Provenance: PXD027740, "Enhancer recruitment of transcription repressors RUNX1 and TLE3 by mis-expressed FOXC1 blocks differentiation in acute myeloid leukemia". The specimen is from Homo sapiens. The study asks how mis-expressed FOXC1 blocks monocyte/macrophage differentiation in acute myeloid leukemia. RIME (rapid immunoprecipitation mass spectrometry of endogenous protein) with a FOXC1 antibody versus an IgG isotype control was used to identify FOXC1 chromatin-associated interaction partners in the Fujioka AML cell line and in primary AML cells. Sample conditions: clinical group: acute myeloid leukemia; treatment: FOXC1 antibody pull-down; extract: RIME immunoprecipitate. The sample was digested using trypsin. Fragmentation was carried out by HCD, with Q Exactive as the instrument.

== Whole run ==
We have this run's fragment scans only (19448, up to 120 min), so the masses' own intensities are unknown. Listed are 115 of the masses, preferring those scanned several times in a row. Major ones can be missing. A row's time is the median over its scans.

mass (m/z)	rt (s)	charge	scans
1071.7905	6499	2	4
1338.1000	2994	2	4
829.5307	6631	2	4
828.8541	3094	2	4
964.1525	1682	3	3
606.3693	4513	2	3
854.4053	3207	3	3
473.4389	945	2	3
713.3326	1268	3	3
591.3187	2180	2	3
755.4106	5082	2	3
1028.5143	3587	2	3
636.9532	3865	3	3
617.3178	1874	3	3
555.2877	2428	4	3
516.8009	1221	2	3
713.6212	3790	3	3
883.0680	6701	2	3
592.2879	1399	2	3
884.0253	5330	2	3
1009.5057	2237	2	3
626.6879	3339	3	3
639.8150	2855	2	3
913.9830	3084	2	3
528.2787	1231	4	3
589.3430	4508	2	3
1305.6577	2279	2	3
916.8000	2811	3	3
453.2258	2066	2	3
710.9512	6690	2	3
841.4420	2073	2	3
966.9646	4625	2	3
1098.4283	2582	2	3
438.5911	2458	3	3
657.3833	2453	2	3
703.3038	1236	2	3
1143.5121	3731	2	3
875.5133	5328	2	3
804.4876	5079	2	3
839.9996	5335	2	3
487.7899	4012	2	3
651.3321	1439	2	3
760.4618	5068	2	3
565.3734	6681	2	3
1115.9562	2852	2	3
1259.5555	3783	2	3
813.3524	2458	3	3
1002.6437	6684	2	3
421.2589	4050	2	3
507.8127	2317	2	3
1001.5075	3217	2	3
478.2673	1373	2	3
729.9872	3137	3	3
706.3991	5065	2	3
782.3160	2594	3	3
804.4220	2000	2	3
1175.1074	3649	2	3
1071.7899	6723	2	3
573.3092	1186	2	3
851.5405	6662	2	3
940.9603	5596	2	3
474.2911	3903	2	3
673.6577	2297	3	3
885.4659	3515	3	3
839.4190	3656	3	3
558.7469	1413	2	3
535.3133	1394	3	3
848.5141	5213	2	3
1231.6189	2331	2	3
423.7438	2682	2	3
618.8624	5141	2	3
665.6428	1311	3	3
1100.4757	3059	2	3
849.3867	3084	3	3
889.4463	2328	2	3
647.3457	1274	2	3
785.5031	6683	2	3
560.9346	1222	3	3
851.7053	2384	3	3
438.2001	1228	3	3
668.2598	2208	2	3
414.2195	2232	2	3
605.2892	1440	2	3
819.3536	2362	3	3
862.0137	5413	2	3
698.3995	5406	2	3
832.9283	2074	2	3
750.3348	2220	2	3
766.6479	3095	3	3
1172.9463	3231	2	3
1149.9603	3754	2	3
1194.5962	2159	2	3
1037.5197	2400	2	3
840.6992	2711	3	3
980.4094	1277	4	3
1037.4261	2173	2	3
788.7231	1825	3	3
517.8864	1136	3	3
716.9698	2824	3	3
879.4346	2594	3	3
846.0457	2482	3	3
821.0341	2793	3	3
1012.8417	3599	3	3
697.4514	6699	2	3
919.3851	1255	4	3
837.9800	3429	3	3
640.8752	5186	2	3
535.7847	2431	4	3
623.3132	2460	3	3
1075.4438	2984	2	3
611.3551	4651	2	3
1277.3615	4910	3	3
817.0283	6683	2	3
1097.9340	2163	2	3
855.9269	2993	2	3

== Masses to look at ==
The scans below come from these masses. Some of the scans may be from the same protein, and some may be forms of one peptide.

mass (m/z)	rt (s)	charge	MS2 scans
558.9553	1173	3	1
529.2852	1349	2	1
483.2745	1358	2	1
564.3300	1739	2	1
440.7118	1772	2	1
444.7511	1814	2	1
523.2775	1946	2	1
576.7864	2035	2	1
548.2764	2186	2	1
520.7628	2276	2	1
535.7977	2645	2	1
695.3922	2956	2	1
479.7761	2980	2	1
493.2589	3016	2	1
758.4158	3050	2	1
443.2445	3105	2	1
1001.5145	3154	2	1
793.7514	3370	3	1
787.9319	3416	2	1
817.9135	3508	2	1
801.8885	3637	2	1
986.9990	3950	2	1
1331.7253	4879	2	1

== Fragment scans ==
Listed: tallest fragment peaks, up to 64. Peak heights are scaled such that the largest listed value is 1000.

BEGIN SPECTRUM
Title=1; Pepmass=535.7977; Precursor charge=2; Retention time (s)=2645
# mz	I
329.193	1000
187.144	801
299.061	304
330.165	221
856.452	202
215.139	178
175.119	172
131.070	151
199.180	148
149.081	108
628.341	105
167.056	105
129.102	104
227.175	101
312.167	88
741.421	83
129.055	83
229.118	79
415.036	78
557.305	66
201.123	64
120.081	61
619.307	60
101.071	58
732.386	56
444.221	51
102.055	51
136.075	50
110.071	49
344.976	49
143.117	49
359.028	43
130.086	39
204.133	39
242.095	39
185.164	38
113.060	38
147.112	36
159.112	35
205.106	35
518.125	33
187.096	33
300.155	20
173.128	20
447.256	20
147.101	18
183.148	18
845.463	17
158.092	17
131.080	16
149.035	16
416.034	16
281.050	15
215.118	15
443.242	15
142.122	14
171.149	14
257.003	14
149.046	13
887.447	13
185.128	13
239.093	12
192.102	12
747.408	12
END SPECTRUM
Fragment annotation: {"329.19": "y(3)", "187.14": "a(2)", "330.17": "b(3)", "856.45": "y(8)", "215.14": "b(2)", "175.12": "y(1)", "628.34": "y(6)", "312.17": "y(3)-17", "741.42": "y(7)", "229.12": "internal LD", "557.31": "y(5)", "201.12": "internal LD-28", "444.22": "y(4)", "300.16": "internal DLA", "158.09": "y(1)-17", "185.13": "internal LA"}
Ranked matches:
  TLDLALDPGR | confident
Source protein: Integrin alpha-X (ITGAX, P20702)

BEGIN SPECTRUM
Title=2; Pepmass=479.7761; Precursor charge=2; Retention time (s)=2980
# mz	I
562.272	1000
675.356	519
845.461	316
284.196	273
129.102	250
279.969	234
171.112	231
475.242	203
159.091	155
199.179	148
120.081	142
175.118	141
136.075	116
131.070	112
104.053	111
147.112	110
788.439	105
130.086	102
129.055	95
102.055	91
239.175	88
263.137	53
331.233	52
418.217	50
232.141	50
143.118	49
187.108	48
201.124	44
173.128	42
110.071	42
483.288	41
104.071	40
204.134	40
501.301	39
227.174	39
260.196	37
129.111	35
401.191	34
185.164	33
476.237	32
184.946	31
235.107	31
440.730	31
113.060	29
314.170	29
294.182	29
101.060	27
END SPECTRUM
Fragment annotation: {"562.27": "y(5)", "675.36": "y(6)", "845.46": "y(8)", "284.20": "b(3)", "171.11": "b(2)", "475.24": "y(4)", "159.09": "Imm-W", "199.18": "internal LI-28", "175.12": "y(1)", "788.44": "y(7)", "418.22": "y(3)", "232.14": "y(2)", "143.12": "a(2)", "201.12": "internal IS", "173.13": "internal IS-28", "227.17": "internal LI", "401.19": "y(3)-17"}
Ranked matches:
  LGLISGWGR | confident
Source protein: Complement C1s subcomponent (C1S, P09871)

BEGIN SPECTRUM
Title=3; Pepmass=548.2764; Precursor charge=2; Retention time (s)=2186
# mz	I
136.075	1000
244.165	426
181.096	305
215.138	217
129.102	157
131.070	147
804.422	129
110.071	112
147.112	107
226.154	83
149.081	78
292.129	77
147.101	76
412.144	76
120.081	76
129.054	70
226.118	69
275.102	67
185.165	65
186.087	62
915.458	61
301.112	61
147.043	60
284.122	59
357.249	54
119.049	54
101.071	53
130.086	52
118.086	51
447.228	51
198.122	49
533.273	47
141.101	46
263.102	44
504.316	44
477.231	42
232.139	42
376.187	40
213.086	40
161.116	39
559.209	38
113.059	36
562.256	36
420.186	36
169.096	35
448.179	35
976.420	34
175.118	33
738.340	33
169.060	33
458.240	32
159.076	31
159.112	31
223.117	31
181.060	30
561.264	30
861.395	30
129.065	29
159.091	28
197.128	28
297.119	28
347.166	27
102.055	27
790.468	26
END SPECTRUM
Fragment annotation: {"136.08": "Imm-Y", "244.17": "y(2)", "129.10": "y(1)-18", "804.42": "y(7)", "147.11": "y(1)", "226.15": "y(2)-18", "292.13": "b(2)", "120.08": "Imm-F", "275.10": "b(2)-17", "186.09": "internal QG", "915.46": "y(8)-17", "301.11": "internal GQD", "357.25": "y(3)", "101.07": "Imm-Q", "130.09": "y(1)-17", "263.10": "internal DF", "504.32": "y(4)", "376.19": "internal DFL", "448.18": "internal GQDF"}
Ranked matches:
  YQGQDFLPK | confident
Source protein: Coiled-coil domain-containing protein 15 (CCDC15, Q0P6D6)

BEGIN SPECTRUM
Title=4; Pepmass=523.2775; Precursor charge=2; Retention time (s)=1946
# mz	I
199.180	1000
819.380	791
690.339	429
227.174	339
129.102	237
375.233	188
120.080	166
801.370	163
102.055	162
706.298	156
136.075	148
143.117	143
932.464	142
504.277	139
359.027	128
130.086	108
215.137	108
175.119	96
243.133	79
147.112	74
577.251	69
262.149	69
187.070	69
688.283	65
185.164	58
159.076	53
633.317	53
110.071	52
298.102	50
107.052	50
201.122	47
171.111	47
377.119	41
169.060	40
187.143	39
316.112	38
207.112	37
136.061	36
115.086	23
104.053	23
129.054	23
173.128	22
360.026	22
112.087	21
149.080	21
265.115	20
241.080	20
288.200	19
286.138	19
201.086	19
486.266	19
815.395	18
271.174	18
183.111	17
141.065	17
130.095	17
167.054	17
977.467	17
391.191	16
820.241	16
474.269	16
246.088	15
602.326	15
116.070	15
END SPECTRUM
Fragment annotation: {"199.18": "a(2)", "819.38": "y(7)", "690.34": "y(6)", "227.17": "b(2)", "375.23": "y(3)", "801.37": "y(7)-18", "102.06": "Imm-E", "932.46": "y(8)", "504.28": "y(4)", "215.14": "internal LE-28", "243.13": "internal LE", "187.07": "internal EG", "159.08": "internal EG-28", "633.32": "y(5)", "298.10": "internal EGE-18", "169.06": "internal EG-18", "316.11": "internal EGE", "112.09": "Imm-R-17", "288.20": "y(2)", "486.27": "y(4)-18", "271.17": "y(2)-17"}
Ranked matches:
  LLEGEESRI | confident
Source protein: Vimentin (VIM, P08670) (or a close relative)

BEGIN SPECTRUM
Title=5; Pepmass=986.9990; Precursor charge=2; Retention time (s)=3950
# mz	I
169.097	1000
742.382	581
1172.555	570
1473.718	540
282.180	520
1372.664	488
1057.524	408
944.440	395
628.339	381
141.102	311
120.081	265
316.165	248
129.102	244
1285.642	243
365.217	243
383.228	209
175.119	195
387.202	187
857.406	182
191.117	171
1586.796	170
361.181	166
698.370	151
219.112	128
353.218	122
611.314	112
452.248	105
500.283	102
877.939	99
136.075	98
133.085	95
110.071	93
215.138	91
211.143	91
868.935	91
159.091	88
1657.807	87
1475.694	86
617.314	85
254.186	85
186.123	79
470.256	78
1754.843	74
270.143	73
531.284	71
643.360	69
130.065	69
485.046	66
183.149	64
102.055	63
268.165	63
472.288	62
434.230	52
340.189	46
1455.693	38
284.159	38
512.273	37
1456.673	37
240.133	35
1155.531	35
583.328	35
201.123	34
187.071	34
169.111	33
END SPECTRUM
Fragment annotation: {"169.10": "internal PA", "742.38": "y(7)", "1172.56": "y(11)", "1473.72": "y(14)", "282.18": "internal PAL", "1372.66": "y(13)", "1057.52": "y(10)", "944.44": "y(9)", "628.34": "y(6)", "141.10": "internal PA-28", "120.08": "Imm-F", "316.17": "b(3)", "1285.64": "y(12)", "383.23": "internal PALT", "175.12": "y(1)", "387.20": "b(4)", "857.41": "y(8)", "191.12": "a(2)", "1586.80": "y(15)", "361.18": "y(3)", "219.11": "b(2)", "611.31": "y(6)-17", "500.28": "b(5)", "877.94": "y(17)^2", "215.14": "internal LT", "868.94": "y(17)-18^2", "1657.81": "y(16)", "470.26": "internal PALTS", "531.28": "y(5)", "102.06": "Imm-E", "268.17": "internal PGL", "472.29": "a(5)", "1455.69": "y(14)-18", "1456.67": "y(14)-17", "1155.53": "y(11)-17", "583.33": "b(6)-18", "201.12": "internal SL", "187.07": "internal GE"}
Ranked matches:
  AFPALTSLDLSDNPGLGER | confident
Source protein: Monocyte differentiation antigen CD14 (CD14, P08571)

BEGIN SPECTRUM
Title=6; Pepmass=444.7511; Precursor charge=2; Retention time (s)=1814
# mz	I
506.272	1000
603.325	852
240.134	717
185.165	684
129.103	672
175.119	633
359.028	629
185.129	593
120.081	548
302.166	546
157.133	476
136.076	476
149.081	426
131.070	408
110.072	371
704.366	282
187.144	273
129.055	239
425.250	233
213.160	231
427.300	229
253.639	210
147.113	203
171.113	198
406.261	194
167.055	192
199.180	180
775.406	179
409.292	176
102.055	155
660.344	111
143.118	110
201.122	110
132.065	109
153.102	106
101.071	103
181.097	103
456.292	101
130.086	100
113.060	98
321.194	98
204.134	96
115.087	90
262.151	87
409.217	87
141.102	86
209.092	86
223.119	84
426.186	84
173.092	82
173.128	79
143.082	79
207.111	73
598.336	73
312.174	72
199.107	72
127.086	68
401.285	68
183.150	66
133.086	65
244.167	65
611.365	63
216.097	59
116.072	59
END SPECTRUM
Fragment annotation: {"506.27": "y(4)", "603.33": "y(5)", "175.12": "y(1)", "185.13": "b(2)", "120.08": "Imm-F", "302.17": "y(5)^2", "157.13": "a(2)", "704.37": "y(6)", "253.64": "y(4)^2", "775.41": "y(7)", "262.15": "y(2)", "409.22": "y(3)"}
Ranked matches:
  LATPPFSR | confident
Source protein: AT-rich interactive domain-containing protein 1A (ARID1A, O14497) (or a close relative)

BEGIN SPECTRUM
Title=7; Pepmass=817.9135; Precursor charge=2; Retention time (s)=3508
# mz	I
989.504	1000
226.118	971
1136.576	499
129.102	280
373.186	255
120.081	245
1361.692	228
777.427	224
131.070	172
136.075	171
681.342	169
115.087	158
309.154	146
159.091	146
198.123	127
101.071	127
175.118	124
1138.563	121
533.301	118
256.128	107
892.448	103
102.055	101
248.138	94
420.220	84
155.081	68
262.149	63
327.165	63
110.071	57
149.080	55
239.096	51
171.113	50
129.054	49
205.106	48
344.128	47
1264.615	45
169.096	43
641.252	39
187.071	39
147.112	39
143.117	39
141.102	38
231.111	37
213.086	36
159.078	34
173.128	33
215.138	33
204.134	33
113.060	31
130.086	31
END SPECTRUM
Fragment annotation: {"989.50": "y(9)", "226.12": "internal PQ", "1136.58": "y(10)", "373.19": "internal PQF", "120.08": "Imm-F", "1361.69": "y(12)", "777.43": "y(7)", "681.34": "y(12)^2", "309.15": "internal TPQ-18", "198.12": "internal PQ-28", "101.07": "Imm-Q", "175.12": "y(1)", "533.30": "y(5)", "256.13": "b(3)-18", "892.45": "y(8)", "420.22": "y(4)", "155.08": "b(2)-18", "262.15": "y(2)", "327.17": "internal TPQ", "344.13": "internal PDM", "1264.62": "y(11)", "213.09": "internal PD"}
Ranked matches:
  ATTPQFPDMILSASR | confident
Source protein: Small ribosomal subunit protein RACK1 (RACK1, P63244)

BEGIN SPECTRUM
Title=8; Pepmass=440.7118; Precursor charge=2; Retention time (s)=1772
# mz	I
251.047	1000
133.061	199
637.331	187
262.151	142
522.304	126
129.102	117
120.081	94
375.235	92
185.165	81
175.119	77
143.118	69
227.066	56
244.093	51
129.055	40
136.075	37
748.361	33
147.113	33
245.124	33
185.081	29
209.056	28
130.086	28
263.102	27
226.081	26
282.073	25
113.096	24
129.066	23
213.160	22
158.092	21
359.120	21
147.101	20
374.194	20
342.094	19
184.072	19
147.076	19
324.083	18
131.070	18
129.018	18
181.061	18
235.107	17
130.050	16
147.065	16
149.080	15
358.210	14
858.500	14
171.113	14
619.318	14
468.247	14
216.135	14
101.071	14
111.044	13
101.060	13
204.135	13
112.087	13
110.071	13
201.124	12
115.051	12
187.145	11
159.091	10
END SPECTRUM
Fragment annotation: {"637.33": "y(5)", "262.15": "y(2)", "522.30": "y(4)", "120.08": "Imm-F", "375.24": "y(3)", "175.12": "y(1)", "227.07": "b(2)-17", "244.09": "b(2)", "748.36": "y(6)-17", "245.12": "y(2)-17", "226.08": "b(2)-18", "158.09": "y(1)-17", "359.12": "b(3)", "374.19": "y(6)-18^2", "342.09": "b(3)-17", "358.21": "y(3)-17", "619.32": "y(5)-18", "101.07": "Imm-Q", "112.09": "Imm-R-17"}
Ranked matches:
  DQDFLSR | confident
Source protein: Coiled-coil domain-containing protein 15 (CCDC15, Q0P6D6)

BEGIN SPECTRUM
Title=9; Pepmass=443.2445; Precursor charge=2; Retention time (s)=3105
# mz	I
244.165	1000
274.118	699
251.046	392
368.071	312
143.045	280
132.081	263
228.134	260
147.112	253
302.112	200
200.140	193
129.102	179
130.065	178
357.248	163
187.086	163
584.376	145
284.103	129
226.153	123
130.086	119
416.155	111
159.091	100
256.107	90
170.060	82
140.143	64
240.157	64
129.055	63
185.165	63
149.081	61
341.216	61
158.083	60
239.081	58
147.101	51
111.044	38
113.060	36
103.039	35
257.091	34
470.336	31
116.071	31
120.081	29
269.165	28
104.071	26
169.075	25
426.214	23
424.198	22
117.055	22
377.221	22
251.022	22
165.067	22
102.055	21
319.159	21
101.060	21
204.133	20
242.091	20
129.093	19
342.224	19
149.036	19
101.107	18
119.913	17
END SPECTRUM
Fragment annotation: {"244.17": "y(2)", "274.12": "a(2)", "228.13": "internal NI", "147.11": "y(1)", "302.11": "b(2)", "200.14": "internal NI-28", "129.10": "y(1)-18", "357.25": "y(3)", "584.38": "y(5)", "284.10": "b(2)-18", "226.15": "y(2)-18", "130.09": "y(1)-17", "416.16": "b(3)", "159.09": "Imm-W", "341.22": "internal NIL", "470.34": "y(4)", "377.22": "y(6)-17^2", "101.11": "Imm-K"}
Ranked matches:
  DWNILPK | probable
Source protein: Coiled-coil domain-containing protein 15 (CCDC15, Q0P6D6)

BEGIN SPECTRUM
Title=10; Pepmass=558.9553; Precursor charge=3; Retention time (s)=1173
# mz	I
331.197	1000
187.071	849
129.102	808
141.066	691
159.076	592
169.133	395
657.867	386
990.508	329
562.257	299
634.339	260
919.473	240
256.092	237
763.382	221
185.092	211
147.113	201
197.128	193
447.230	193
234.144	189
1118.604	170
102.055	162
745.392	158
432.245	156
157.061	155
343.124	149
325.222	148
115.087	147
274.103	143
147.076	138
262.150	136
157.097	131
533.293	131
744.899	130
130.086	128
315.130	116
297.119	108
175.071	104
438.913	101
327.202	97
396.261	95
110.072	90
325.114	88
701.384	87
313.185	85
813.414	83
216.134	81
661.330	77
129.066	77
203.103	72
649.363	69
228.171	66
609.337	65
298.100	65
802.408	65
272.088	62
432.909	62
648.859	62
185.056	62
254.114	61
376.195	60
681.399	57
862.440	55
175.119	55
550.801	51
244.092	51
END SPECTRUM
Fragment annotation: {"331.20": "y(3)", "187.07": "b(2)", "129.10": "y(1)-18", "159.08": "a(2)", "169.13": "internal PV-28", "657.87": "y(13)^2", "990.51": "y(10)", "634.34": "y(6)", "919.47": "y(9)", "256.09": "b(3)-18", "763.38": "y(7)", "185.09": "internal SP", "147.11": "y(1)", "197.13": "internal PV", "234.14": "y(2)", "1118.60": "y(11)", "102.06": "Imm-E", "432.25": "y(4)", "157.06": "internal SS-18", "343.12": "b(4)-18", "325.22": "internal PVK", "274.10": "b(3)", "147.08": "internal SS-28", "157.10": "y(3)-18^2", "533.29": "y(5)", "744.90": "y(15)^2", "130.09": "y(1)-17", "175.07": "internal SS", "396.26": "internal PVKA", "701.38": "y(14)^2", "313.19": "y(3)-18", "813.41": "b(9)", "216.13": "y(2)-18", "129.07": "internal AG", "203.10": "internal TT", "649.36": "y(13)-18^2 13C", "228.17": "internal VK", "609.34": "y(12)^2", "802.41": "y(16)^2", "648.86": "y(13)-18^2", "550.80": "y(11)-18^2"}
Ranked matches:
  ADSSPVKAGVETTTPSK | confident
Source protein: Immunoglobulin lambda constant 2 (IGLC2, P0DOY2) (or a close relative)

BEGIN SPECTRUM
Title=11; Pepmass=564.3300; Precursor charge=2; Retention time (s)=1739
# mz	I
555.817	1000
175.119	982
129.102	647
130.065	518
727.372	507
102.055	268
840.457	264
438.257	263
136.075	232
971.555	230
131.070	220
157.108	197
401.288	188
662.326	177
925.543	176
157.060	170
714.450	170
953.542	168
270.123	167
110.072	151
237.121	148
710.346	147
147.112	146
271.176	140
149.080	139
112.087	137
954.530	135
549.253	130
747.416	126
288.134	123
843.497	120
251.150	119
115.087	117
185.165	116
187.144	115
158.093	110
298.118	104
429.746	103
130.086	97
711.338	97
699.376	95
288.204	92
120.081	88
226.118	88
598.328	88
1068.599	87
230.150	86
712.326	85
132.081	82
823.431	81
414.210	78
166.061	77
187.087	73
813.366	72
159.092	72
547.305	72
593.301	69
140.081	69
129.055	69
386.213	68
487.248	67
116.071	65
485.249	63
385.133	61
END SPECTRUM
Fragment annotation: {"555.82": "prec-17^2", "175.12": "y(1)", "727.37": "b(6)", "102.06": "Imm-E", "840.46": "b(7)", "971.56": "y(8)", "157.11": "y(1)-18", "401.29": "y(3)", "925.54": "a(8)", "714.45": "y(6)", "953.54": "b(8)", "710.35": "b(6)-17", "271.18": "y(2)-17", "112.09": "Imm-R-17", "954.53": "y(8)-17", "158.09": "y(1)-17", "699.38": "a(6)", "288.20": "y(2)", "598.33": "b(5)", "823.43": "b(7)-17", "414.21": "b(3)", "386.21": "a(3)", "485.25": "b(4)"}
Ranked matches:
  REQAIELLR | confident
Source protein: Tensin-4 (TNS4, Q8IZW8)

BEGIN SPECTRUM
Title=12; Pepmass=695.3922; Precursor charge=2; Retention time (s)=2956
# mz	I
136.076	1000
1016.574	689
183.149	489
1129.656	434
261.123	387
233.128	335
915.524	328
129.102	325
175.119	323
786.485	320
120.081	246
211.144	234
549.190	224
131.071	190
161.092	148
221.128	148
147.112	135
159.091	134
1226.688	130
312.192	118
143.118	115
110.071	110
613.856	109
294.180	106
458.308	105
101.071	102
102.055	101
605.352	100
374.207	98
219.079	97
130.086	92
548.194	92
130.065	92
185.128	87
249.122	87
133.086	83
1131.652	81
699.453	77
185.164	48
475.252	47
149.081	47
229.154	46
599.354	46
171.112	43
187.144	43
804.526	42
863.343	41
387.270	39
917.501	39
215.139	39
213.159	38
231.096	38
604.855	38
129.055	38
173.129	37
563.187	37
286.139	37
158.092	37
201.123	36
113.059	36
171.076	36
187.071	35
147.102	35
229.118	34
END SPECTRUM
Fragment annotation: {"136.08": "Imm-Y", "1016.57": "y(9)", "183.15": "internal PL-28", "1129.66": "y(10)", "261.12": "b(2)", "233.13": "a(2)", "915.52": "y(8)", "175.12": "y(1)", "786.49": "y(7)", "211.14": "internal PL", "312.19": "internal PLT", "613.86": "y(11)^2", "294.18": "internal PLT-18", "458.31": "y(4)", "101.07": "Imm-Q", "102.06": "Imm-E", "374.21": "b(3)", "185.13": "internal LA", "699.45": "y(6)", "185.16": "internal LV-28", "475.25": "b(4)", "187.14": "internal LT-28", "387.27": "y(3)", "215.14": "internal LT", "213.16": "internal LV", "231.10": "internal TE", "604.86": "y(11)-18^2", "158.09": "y(1)-17"}
Ranked matches:
  YPLTESQLALVR | confident
Source protein: Transcription factor NF-E2 45 kDa subunit (NFE2, Q16621)

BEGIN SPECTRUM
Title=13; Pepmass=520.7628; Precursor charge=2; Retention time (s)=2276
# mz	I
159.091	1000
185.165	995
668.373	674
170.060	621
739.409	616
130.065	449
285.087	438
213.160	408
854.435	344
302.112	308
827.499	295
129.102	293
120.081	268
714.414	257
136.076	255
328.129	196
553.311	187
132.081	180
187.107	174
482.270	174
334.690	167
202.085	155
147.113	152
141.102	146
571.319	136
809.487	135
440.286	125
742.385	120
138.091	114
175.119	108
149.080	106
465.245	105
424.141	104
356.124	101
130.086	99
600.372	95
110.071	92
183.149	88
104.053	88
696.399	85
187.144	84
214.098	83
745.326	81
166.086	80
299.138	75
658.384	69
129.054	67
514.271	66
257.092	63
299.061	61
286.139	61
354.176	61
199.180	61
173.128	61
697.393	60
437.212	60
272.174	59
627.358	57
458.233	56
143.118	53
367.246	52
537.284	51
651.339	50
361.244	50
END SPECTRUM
Fragment annotation: {"159.09": "Imm-W", "668.37": "y(6)", "739.41": "y(7)", "854.44": "y(8)", "302.11": "b(2)", "553.31": "y(5)-18", "187.11": "y(2)", "482.27": "internal PLRD", "334.69": "y(6)^2", "571.32": "y(5)", "458.23": "y(4)", "367.25": "internal PLR", "651.34": "y(6)-17"}
Ranked matches:
  WDAPLRDPA | confident
Source protein: Progranulin (GRN, P28799)

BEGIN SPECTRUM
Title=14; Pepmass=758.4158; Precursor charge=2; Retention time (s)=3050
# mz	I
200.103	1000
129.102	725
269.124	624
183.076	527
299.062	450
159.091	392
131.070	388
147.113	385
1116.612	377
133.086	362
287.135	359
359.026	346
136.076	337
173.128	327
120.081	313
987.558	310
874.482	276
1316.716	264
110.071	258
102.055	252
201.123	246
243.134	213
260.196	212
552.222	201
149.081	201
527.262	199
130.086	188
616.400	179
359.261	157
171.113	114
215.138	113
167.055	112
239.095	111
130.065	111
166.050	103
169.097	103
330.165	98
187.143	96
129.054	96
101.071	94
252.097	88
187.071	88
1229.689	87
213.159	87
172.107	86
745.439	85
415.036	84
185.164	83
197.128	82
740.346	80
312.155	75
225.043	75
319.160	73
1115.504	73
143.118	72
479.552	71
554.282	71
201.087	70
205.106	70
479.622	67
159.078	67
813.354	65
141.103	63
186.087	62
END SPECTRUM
Fragment annotation: {"200.10": "b(2)", "129.10": "y(1)-18", "269.12": "b(3)-18", "183.08": "b(2)-17", "147.11": "y(1)", "1116.61": "y(10)", "287.14": "b(3)", "987.56": "y(9)", "874.48": "y(8)", "1316.72": "y(12)", "102.06": "Imm-E", "260.20": "y(2)", "130.09": "y(1)-17", "616.40": "y(6)", "359.26": "y(3)", "330.17": "internal SIE", "101.07": "Imm-Q", "1229.69": "y(11)", "172.11": "a(2)", "745.44": "y(7)", "312.16": "internal SIE-18"}
Ranked matches:
  AQSIELEEGSIVLK | confident
Source protein: Coiled-coil domain-containing protein 15 (CCDC15, Q0P6D6)

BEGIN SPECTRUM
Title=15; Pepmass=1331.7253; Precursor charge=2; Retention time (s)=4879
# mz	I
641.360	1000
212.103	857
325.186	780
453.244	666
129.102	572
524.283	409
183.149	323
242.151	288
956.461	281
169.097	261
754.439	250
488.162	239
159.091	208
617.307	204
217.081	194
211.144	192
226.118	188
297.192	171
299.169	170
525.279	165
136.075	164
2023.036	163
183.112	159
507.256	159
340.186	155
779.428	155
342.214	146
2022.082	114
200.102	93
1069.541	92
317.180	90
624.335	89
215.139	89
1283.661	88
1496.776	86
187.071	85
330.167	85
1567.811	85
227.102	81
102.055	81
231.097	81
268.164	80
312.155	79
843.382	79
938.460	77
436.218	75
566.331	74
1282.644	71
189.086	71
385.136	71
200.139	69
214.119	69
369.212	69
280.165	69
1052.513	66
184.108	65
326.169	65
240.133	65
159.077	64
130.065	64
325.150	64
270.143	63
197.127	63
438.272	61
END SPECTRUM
Fragment annotation: {"641.36": "y(6)", "325.19": "internal LPN", "453.24": "internal PNIQ", "524.28": "internal PNIQA", "956.46": "b(8)", "754.44": "y(7)", "488.16": "b(4)", "299.17": "y(3)-18", "2022.08": "b(20)", "1069.54": "b(9)", "317.18": "y(3)", "624.34": "y(6)-17", "1496.78": "b(14)", "1567.81": "b(15)", "102.06": "Imm-E", "843.38": "b(7)", "938.46": "b(8)-18", "1282.64": "b(12)", "214.12": "internal GGV", "1052.51": "b(9)-17"}
Ranked matches:
  NDEELNKLLGGVTIAQGGVLPNIQAV | probable
Source protein: Histone H2AX (H2AX, P16104) (or a close relative)

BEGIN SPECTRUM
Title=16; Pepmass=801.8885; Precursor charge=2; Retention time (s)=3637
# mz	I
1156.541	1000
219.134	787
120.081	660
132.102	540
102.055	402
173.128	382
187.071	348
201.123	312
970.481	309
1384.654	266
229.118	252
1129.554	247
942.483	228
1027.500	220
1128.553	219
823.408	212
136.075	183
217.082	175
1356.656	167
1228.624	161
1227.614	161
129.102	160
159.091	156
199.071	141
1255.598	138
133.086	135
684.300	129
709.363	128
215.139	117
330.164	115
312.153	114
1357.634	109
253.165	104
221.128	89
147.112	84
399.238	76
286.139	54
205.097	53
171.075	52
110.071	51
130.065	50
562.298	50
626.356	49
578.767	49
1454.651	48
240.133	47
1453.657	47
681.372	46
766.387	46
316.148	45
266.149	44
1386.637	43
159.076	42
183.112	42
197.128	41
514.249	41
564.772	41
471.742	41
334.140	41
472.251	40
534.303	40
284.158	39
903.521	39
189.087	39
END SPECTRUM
Fragment annotation: {"1156.54": "b(10)", "219.13": "y(2)", "120.08": "Imm-F", "132.10": "y(1)", "102.06": "Imm-E", "187.07": "internal GE", "201.12": "y(2)-18", "970.48": "b(8)", "1384.65": "b(12)", "229.12": "internal EV", "1129.55": "a(10) 13C", "942.48": "a(8)", "1027.50": "b(9)", "1128.55": "a(10)", "823.41": "b(7)", "136.08": "Imm-Y", "217.08": "internal ES", "1356.66": "a(12)", "1228.62": "a(11) 13C", "1227.61": "a(11)", "199.07": "internal ES-18", "1255.60": "b(11)", "709.36": "b(5)", "330.16": "y(3)-18", "253.17": "b(2)-17", "399.24": "b(3)", "286.14": "internal GEV", "205.10": "internal FG", "562.30": "b(4)", "578.77": "b(10)^2", "1454.65": "b(13)-17", "1453.66": "b(13)-18", "681.37": "a(5)", "766.39": "b(6)", "316.15": "internal VES", "159.08": "internal GE-28", "514.25": "b(9)^2", "334.14": "internal FGE", "534.30": "a(4)", "189.09": "internal ES-28"}
Ranked matches:
  IREYFGGFGEVESI | confident
Source protein: Heterogeneous nuclear ribonucleoprotein D0 (HNRNPD, Q14103)

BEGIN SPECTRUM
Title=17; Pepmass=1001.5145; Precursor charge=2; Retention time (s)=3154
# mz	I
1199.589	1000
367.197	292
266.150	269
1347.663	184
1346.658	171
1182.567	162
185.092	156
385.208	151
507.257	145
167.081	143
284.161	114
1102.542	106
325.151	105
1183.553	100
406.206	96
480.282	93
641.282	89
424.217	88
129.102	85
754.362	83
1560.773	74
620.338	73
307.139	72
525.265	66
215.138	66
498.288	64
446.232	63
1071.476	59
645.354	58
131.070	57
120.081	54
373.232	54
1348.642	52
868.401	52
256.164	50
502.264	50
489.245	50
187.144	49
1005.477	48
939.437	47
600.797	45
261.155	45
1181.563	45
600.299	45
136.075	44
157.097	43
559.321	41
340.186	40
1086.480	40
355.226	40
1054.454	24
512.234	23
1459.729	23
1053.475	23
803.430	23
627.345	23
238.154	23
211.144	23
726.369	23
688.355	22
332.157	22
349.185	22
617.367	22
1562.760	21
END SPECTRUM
Fragment annotation: {"1199.59": "y(11)", "1347.66": "y(12) 13C", "1346.66": "y(12)", "1182.57": "y(11)-17", "1102.54": "y(10)", "325.15": "b(4)-18", "424.22": "b(5)-18", "129.10": "y(1)-18", "1560.77": "y(14)", "525.27": "b(6)-18", "120.08": "Imm-F", "1005.48": "y(9)", "600.80": "y(11)^2 13C", "261.16": "y(2)", "1181.56": "y(11)-18", "600.30": "y(11)^2", "1459.73": "y(13)", "803.43": "b(8)"}
Ranked matches:
  AAP(+15.99)SVTLFPPSSEELQANK | possible
Source protein: Immunoglobulin lambda constant 2 (IGLC2, P0DOY2) (or a close relative), if the peptide is right

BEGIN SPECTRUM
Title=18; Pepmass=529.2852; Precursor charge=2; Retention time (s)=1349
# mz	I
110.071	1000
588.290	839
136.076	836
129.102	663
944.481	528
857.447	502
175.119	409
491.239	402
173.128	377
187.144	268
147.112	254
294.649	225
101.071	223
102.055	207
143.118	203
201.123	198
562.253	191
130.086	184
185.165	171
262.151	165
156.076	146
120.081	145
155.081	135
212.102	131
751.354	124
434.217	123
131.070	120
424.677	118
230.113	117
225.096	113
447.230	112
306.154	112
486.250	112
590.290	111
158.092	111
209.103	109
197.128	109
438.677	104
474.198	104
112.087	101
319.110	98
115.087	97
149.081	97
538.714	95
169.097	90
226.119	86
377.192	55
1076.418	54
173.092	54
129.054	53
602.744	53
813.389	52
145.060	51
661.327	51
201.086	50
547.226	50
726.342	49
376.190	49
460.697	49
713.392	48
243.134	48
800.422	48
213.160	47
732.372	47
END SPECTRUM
Fragment annotation: {"944.48": "y(9)", "857.45": "y(8)", "173.13": "a(2)", "101.07": "Imm-Q", "102.06": "Imm-E", "201.12": "b(2)", "486.25": "y(4)", "112.09": "Imm-R-17", "713.39": "y(6)", "243.13": "y(2)-18", "800.42": "y(7)"}
Ranked matches:
  LSGSARPQEL | confident
Source protein: Protein transport protein Sec16A (SEC16A, O15027)

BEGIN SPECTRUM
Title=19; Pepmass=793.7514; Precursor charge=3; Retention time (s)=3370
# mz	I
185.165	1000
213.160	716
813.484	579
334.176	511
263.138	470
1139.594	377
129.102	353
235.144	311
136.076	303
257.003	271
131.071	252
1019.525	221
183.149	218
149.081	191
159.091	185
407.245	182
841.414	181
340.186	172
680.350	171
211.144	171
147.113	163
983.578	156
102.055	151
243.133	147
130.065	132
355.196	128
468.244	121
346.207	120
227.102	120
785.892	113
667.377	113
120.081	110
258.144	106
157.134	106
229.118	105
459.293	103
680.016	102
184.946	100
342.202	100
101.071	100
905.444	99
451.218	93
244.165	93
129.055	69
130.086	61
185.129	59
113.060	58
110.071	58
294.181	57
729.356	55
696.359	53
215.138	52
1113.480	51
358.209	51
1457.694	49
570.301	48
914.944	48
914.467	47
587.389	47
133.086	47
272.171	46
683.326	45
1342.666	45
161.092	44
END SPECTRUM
Fragment annotation: {"185.17": "a(2)", "213.16": "b(2)", "813.48": "y(7)", "129.10": "y(1)-18", "1019.53": "y(18)^2", "407.25": "y(7)^2", "841.41": "y(15)-17^2", "340.19": "internal EPL", "680.35": "y(18)^3 13C", "147.11": "y(1)", "983.58": "y(9)", "102.06": "Imm-E", "355.20": "internal PEK", "468.24": "internal PLEQ", "346.21": "y(3)", "785.89": "y(14)^2", "667.38": "internal PEKLAQ", "258.14": "y(2)-17", "459.29": "y(4)", "680.02": "y(18)^3", "342.20": "b(3)", "101.07": "Imm-Q", "905.44": "y(16)-18^2", "130.09": "y(1)-17", "729.36": "y(13)^2", "696.36": "internal PLEQLD", "1457.69": "y(13)", "914.47": "y(16)^2", "587.39": "y(5)", "1342.67": "y(12)"}
Ranked matches:
  IVEPLEQLDDEDGLPEKLAQK | confident
Source protein: Splicing factor, proline- and glutamine-rich (SFPQ, P23246)

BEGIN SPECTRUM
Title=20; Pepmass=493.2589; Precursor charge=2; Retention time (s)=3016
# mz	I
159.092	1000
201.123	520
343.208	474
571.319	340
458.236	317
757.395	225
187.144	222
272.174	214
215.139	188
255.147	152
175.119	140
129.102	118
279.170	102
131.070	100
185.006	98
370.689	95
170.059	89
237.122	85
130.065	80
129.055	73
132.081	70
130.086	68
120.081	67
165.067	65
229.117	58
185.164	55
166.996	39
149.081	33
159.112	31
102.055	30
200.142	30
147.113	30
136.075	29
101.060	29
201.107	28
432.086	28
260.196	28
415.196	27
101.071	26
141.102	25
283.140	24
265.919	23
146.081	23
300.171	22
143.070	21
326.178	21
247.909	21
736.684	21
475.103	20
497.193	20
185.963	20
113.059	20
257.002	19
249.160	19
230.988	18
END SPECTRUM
Fragment annotation: {"159.09": "Imm-W", "201.12": "a(2)", "343.21": "y(3)", "571.32": "y(5)", "458.24": "y(4)", "757.40": "y(6)", "272.17": "y(2)", "255.15": "y(2)-17", "175.12": "y(1)", "370.69": "y(6)-17^2", "229.12": "b(2)", "415.20": "b(3)", "300.17": "internal LW", "326.18": "y(3)-17"}
Ranked matches:
  DLWLDAPR | confident
Source protein: Homeobox protein Hox-A10 (HOXA10, P31260)

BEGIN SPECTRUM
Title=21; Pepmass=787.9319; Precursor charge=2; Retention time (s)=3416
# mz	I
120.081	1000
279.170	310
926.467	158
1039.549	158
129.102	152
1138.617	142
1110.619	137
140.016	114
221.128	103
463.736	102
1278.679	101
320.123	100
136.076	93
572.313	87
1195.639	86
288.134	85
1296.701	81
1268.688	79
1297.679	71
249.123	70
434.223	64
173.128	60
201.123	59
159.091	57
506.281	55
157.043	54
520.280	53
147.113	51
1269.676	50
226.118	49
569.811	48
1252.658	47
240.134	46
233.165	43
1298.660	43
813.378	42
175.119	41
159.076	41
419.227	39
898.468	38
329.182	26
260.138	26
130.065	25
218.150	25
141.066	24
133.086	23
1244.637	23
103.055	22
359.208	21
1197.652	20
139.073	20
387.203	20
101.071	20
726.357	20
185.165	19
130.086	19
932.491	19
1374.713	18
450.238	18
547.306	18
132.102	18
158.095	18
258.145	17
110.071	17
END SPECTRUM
Fragment annotation: {"120.08": "Imm-F", "279.17": "y(2)", "926.47": "b(9)", "1039.55": "b(10)", "1138.62": "b(11)", "1110.62": "a(11)", "221.13": "internal TF-28", "463.74": "b(9)^2", "1278.68": "b(13)-18", "572.31": "b(6)", "1195.64": "b(12)", "1296.70": "b(13)", "1268.69": "a(13)", "249.12": "internal TF", "173.13": "a(2)", "201.12": "b(2)", "520.28": "b(10)^2", "226.12": "internal PQ", "569.81": "b(11)^2", "240.13": "b(3)-18", "159.08": "internal SA", "419.23": "y(4)-18", "898.47": "a(9)", "141.07": "internal SA-18", "101.07": "Imm-Q", "132.10": "y(1)", "258.15": "b(3)"}
Ranked matches:
  LSGSARPQELVGTFI | confident
Source protein: Protein transport protein Sec16A (SEC16A, O15027)

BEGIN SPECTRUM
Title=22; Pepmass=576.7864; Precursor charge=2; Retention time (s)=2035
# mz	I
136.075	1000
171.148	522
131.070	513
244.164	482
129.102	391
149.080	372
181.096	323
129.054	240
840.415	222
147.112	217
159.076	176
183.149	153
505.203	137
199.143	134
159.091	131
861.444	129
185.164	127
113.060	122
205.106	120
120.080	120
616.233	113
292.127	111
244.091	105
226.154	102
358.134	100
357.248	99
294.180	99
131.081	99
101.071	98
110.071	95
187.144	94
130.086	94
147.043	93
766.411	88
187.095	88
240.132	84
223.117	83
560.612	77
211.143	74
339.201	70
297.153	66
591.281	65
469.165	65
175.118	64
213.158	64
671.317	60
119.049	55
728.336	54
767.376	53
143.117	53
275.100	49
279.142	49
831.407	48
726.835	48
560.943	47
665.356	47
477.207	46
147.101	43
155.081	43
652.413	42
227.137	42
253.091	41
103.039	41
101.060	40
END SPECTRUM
Fragment annotation: {"136.08": "Imm-Y", "244.16": "y(2)", "129.10": "y(1)-18", "147.11": "y(1)", "505.20": "internal DQNF", "861.44": "y(7)", "120.08": "Imm-F", "292.13": "b(2)", "226.15": "y(2)-18", "358.13": "internal DQN", "357.25": "y(3)", "101.07": "Imm-Q", "130.09": "y(1)-17", "275.10": "b(2)-17", "227.14": "y(2)-17"}
Ranked matches:
  YQDQNFLPK | probable
Source protein: Coiled-coil domain-containing protein 15 (CCDC15, Q0P6D6)

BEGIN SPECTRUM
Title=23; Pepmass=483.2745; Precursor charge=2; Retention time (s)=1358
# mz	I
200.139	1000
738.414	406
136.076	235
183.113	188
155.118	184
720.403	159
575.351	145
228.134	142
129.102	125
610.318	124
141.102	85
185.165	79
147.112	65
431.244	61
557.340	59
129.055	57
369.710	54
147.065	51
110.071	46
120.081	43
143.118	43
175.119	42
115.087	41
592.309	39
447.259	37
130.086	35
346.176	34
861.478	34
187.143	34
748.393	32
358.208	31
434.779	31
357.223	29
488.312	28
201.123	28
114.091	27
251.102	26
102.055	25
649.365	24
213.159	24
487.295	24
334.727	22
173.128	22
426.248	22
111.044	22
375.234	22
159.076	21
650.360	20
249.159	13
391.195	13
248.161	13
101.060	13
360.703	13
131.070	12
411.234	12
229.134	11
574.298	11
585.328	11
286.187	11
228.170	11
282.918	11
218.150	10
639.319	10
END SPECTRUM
Fragment annotation: {"200.14": "a(2)", "738.41": "y(6)", "136.08": "Imm-Y", "720.40": "a(6)", "575.35": "y(5)", "228.13": "b(2)", "129.10": "y(1)-18", "147.11": "y(1)", "369.71": "y(6)^2", "130.09": "y(1)-17", "748.39": "b(6)", "201.12": "y(2)-17", "391.20": "b(3)", "218.15": "y(2)"}
Ranked matches:
  LNYMLLAK | likely
Source protein: Interferon-inducible protein AIM2 (AIM2, O14862), if the peptide is right

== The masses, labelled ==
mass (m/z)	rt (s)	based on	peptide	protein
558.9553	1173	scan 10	ADSSPVKAGVETTTPSK	IGLC2 (or a close relative)
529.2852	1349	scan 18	LSGSARPQEL	SEC16A
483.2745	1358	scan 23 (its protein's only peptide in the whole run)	LNYMLLAK (uncertain)	AIM2, if the peptide is right (rests on one peptide)
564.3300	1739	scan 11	REQAIELLR	TNS4
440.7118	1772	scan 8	DQDFLSR	CCDC15
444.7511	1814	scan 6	LATPPFSR	ARID1A (or a close relative)
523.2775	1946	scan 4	LLEGEESRI	VIM (or a close relative)
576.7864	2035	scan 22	YQDQNFLPK	CCDC15
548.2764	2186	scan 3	YQGQDFLPK	CCDC15
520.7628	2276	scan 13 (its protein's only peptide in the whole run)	WDAPLRDPA	GRN (rests on one peptide)
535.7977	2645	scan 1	TLDLALDPGR	ITGAX
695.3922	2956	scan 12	YPLTESQLALVR	NFE2
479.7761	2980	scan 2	LGLISGWGR	C1S
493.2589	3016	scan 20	DLWLDAPR	HOXA10
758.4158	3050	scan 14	AQSIELEEGSIVLK	CCDC15
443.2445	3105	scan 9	DWNILPK	CCDC15
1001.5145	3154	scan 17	AAP(+15.99)SVTLFPPSSEELQANK (only a guess)	IGLC2 (or a close relative), if the peptide is right
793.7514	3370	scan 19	IVEPLEQLDDEDGLPEKLAQK	SFPQ
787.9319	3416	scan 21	LSGSARPQELVGTFI	SEC16A
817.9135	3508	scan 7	ATTPQFPDMILSASR	RACK1
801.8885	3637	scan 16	IREYFGGFGEVESI	HNRNPD
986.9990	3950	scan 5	AFPALTSLDLSDNPGLGER	CD14
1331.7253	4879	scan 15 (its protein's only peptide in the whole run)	NDEELNKLLGGVTIAQGGVLPNIQAV	H2AX (or a close relative) (rests on one peptide)

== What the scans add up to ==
- Scans 3, 8, 9, 14 and 22: 5 peptides of Coiled-coil domain-containing protein 15 (CCDC15, Q0P6D6). These scans cover residues 395-408, 467-475, 527-542 and 550-556 of its 951 residues.
- Scans 18 and 21: 2 peptides of Protein transport protein Sec16A (SEC16A, O15027). These scans cover residues 533-547 of its 2357 residues.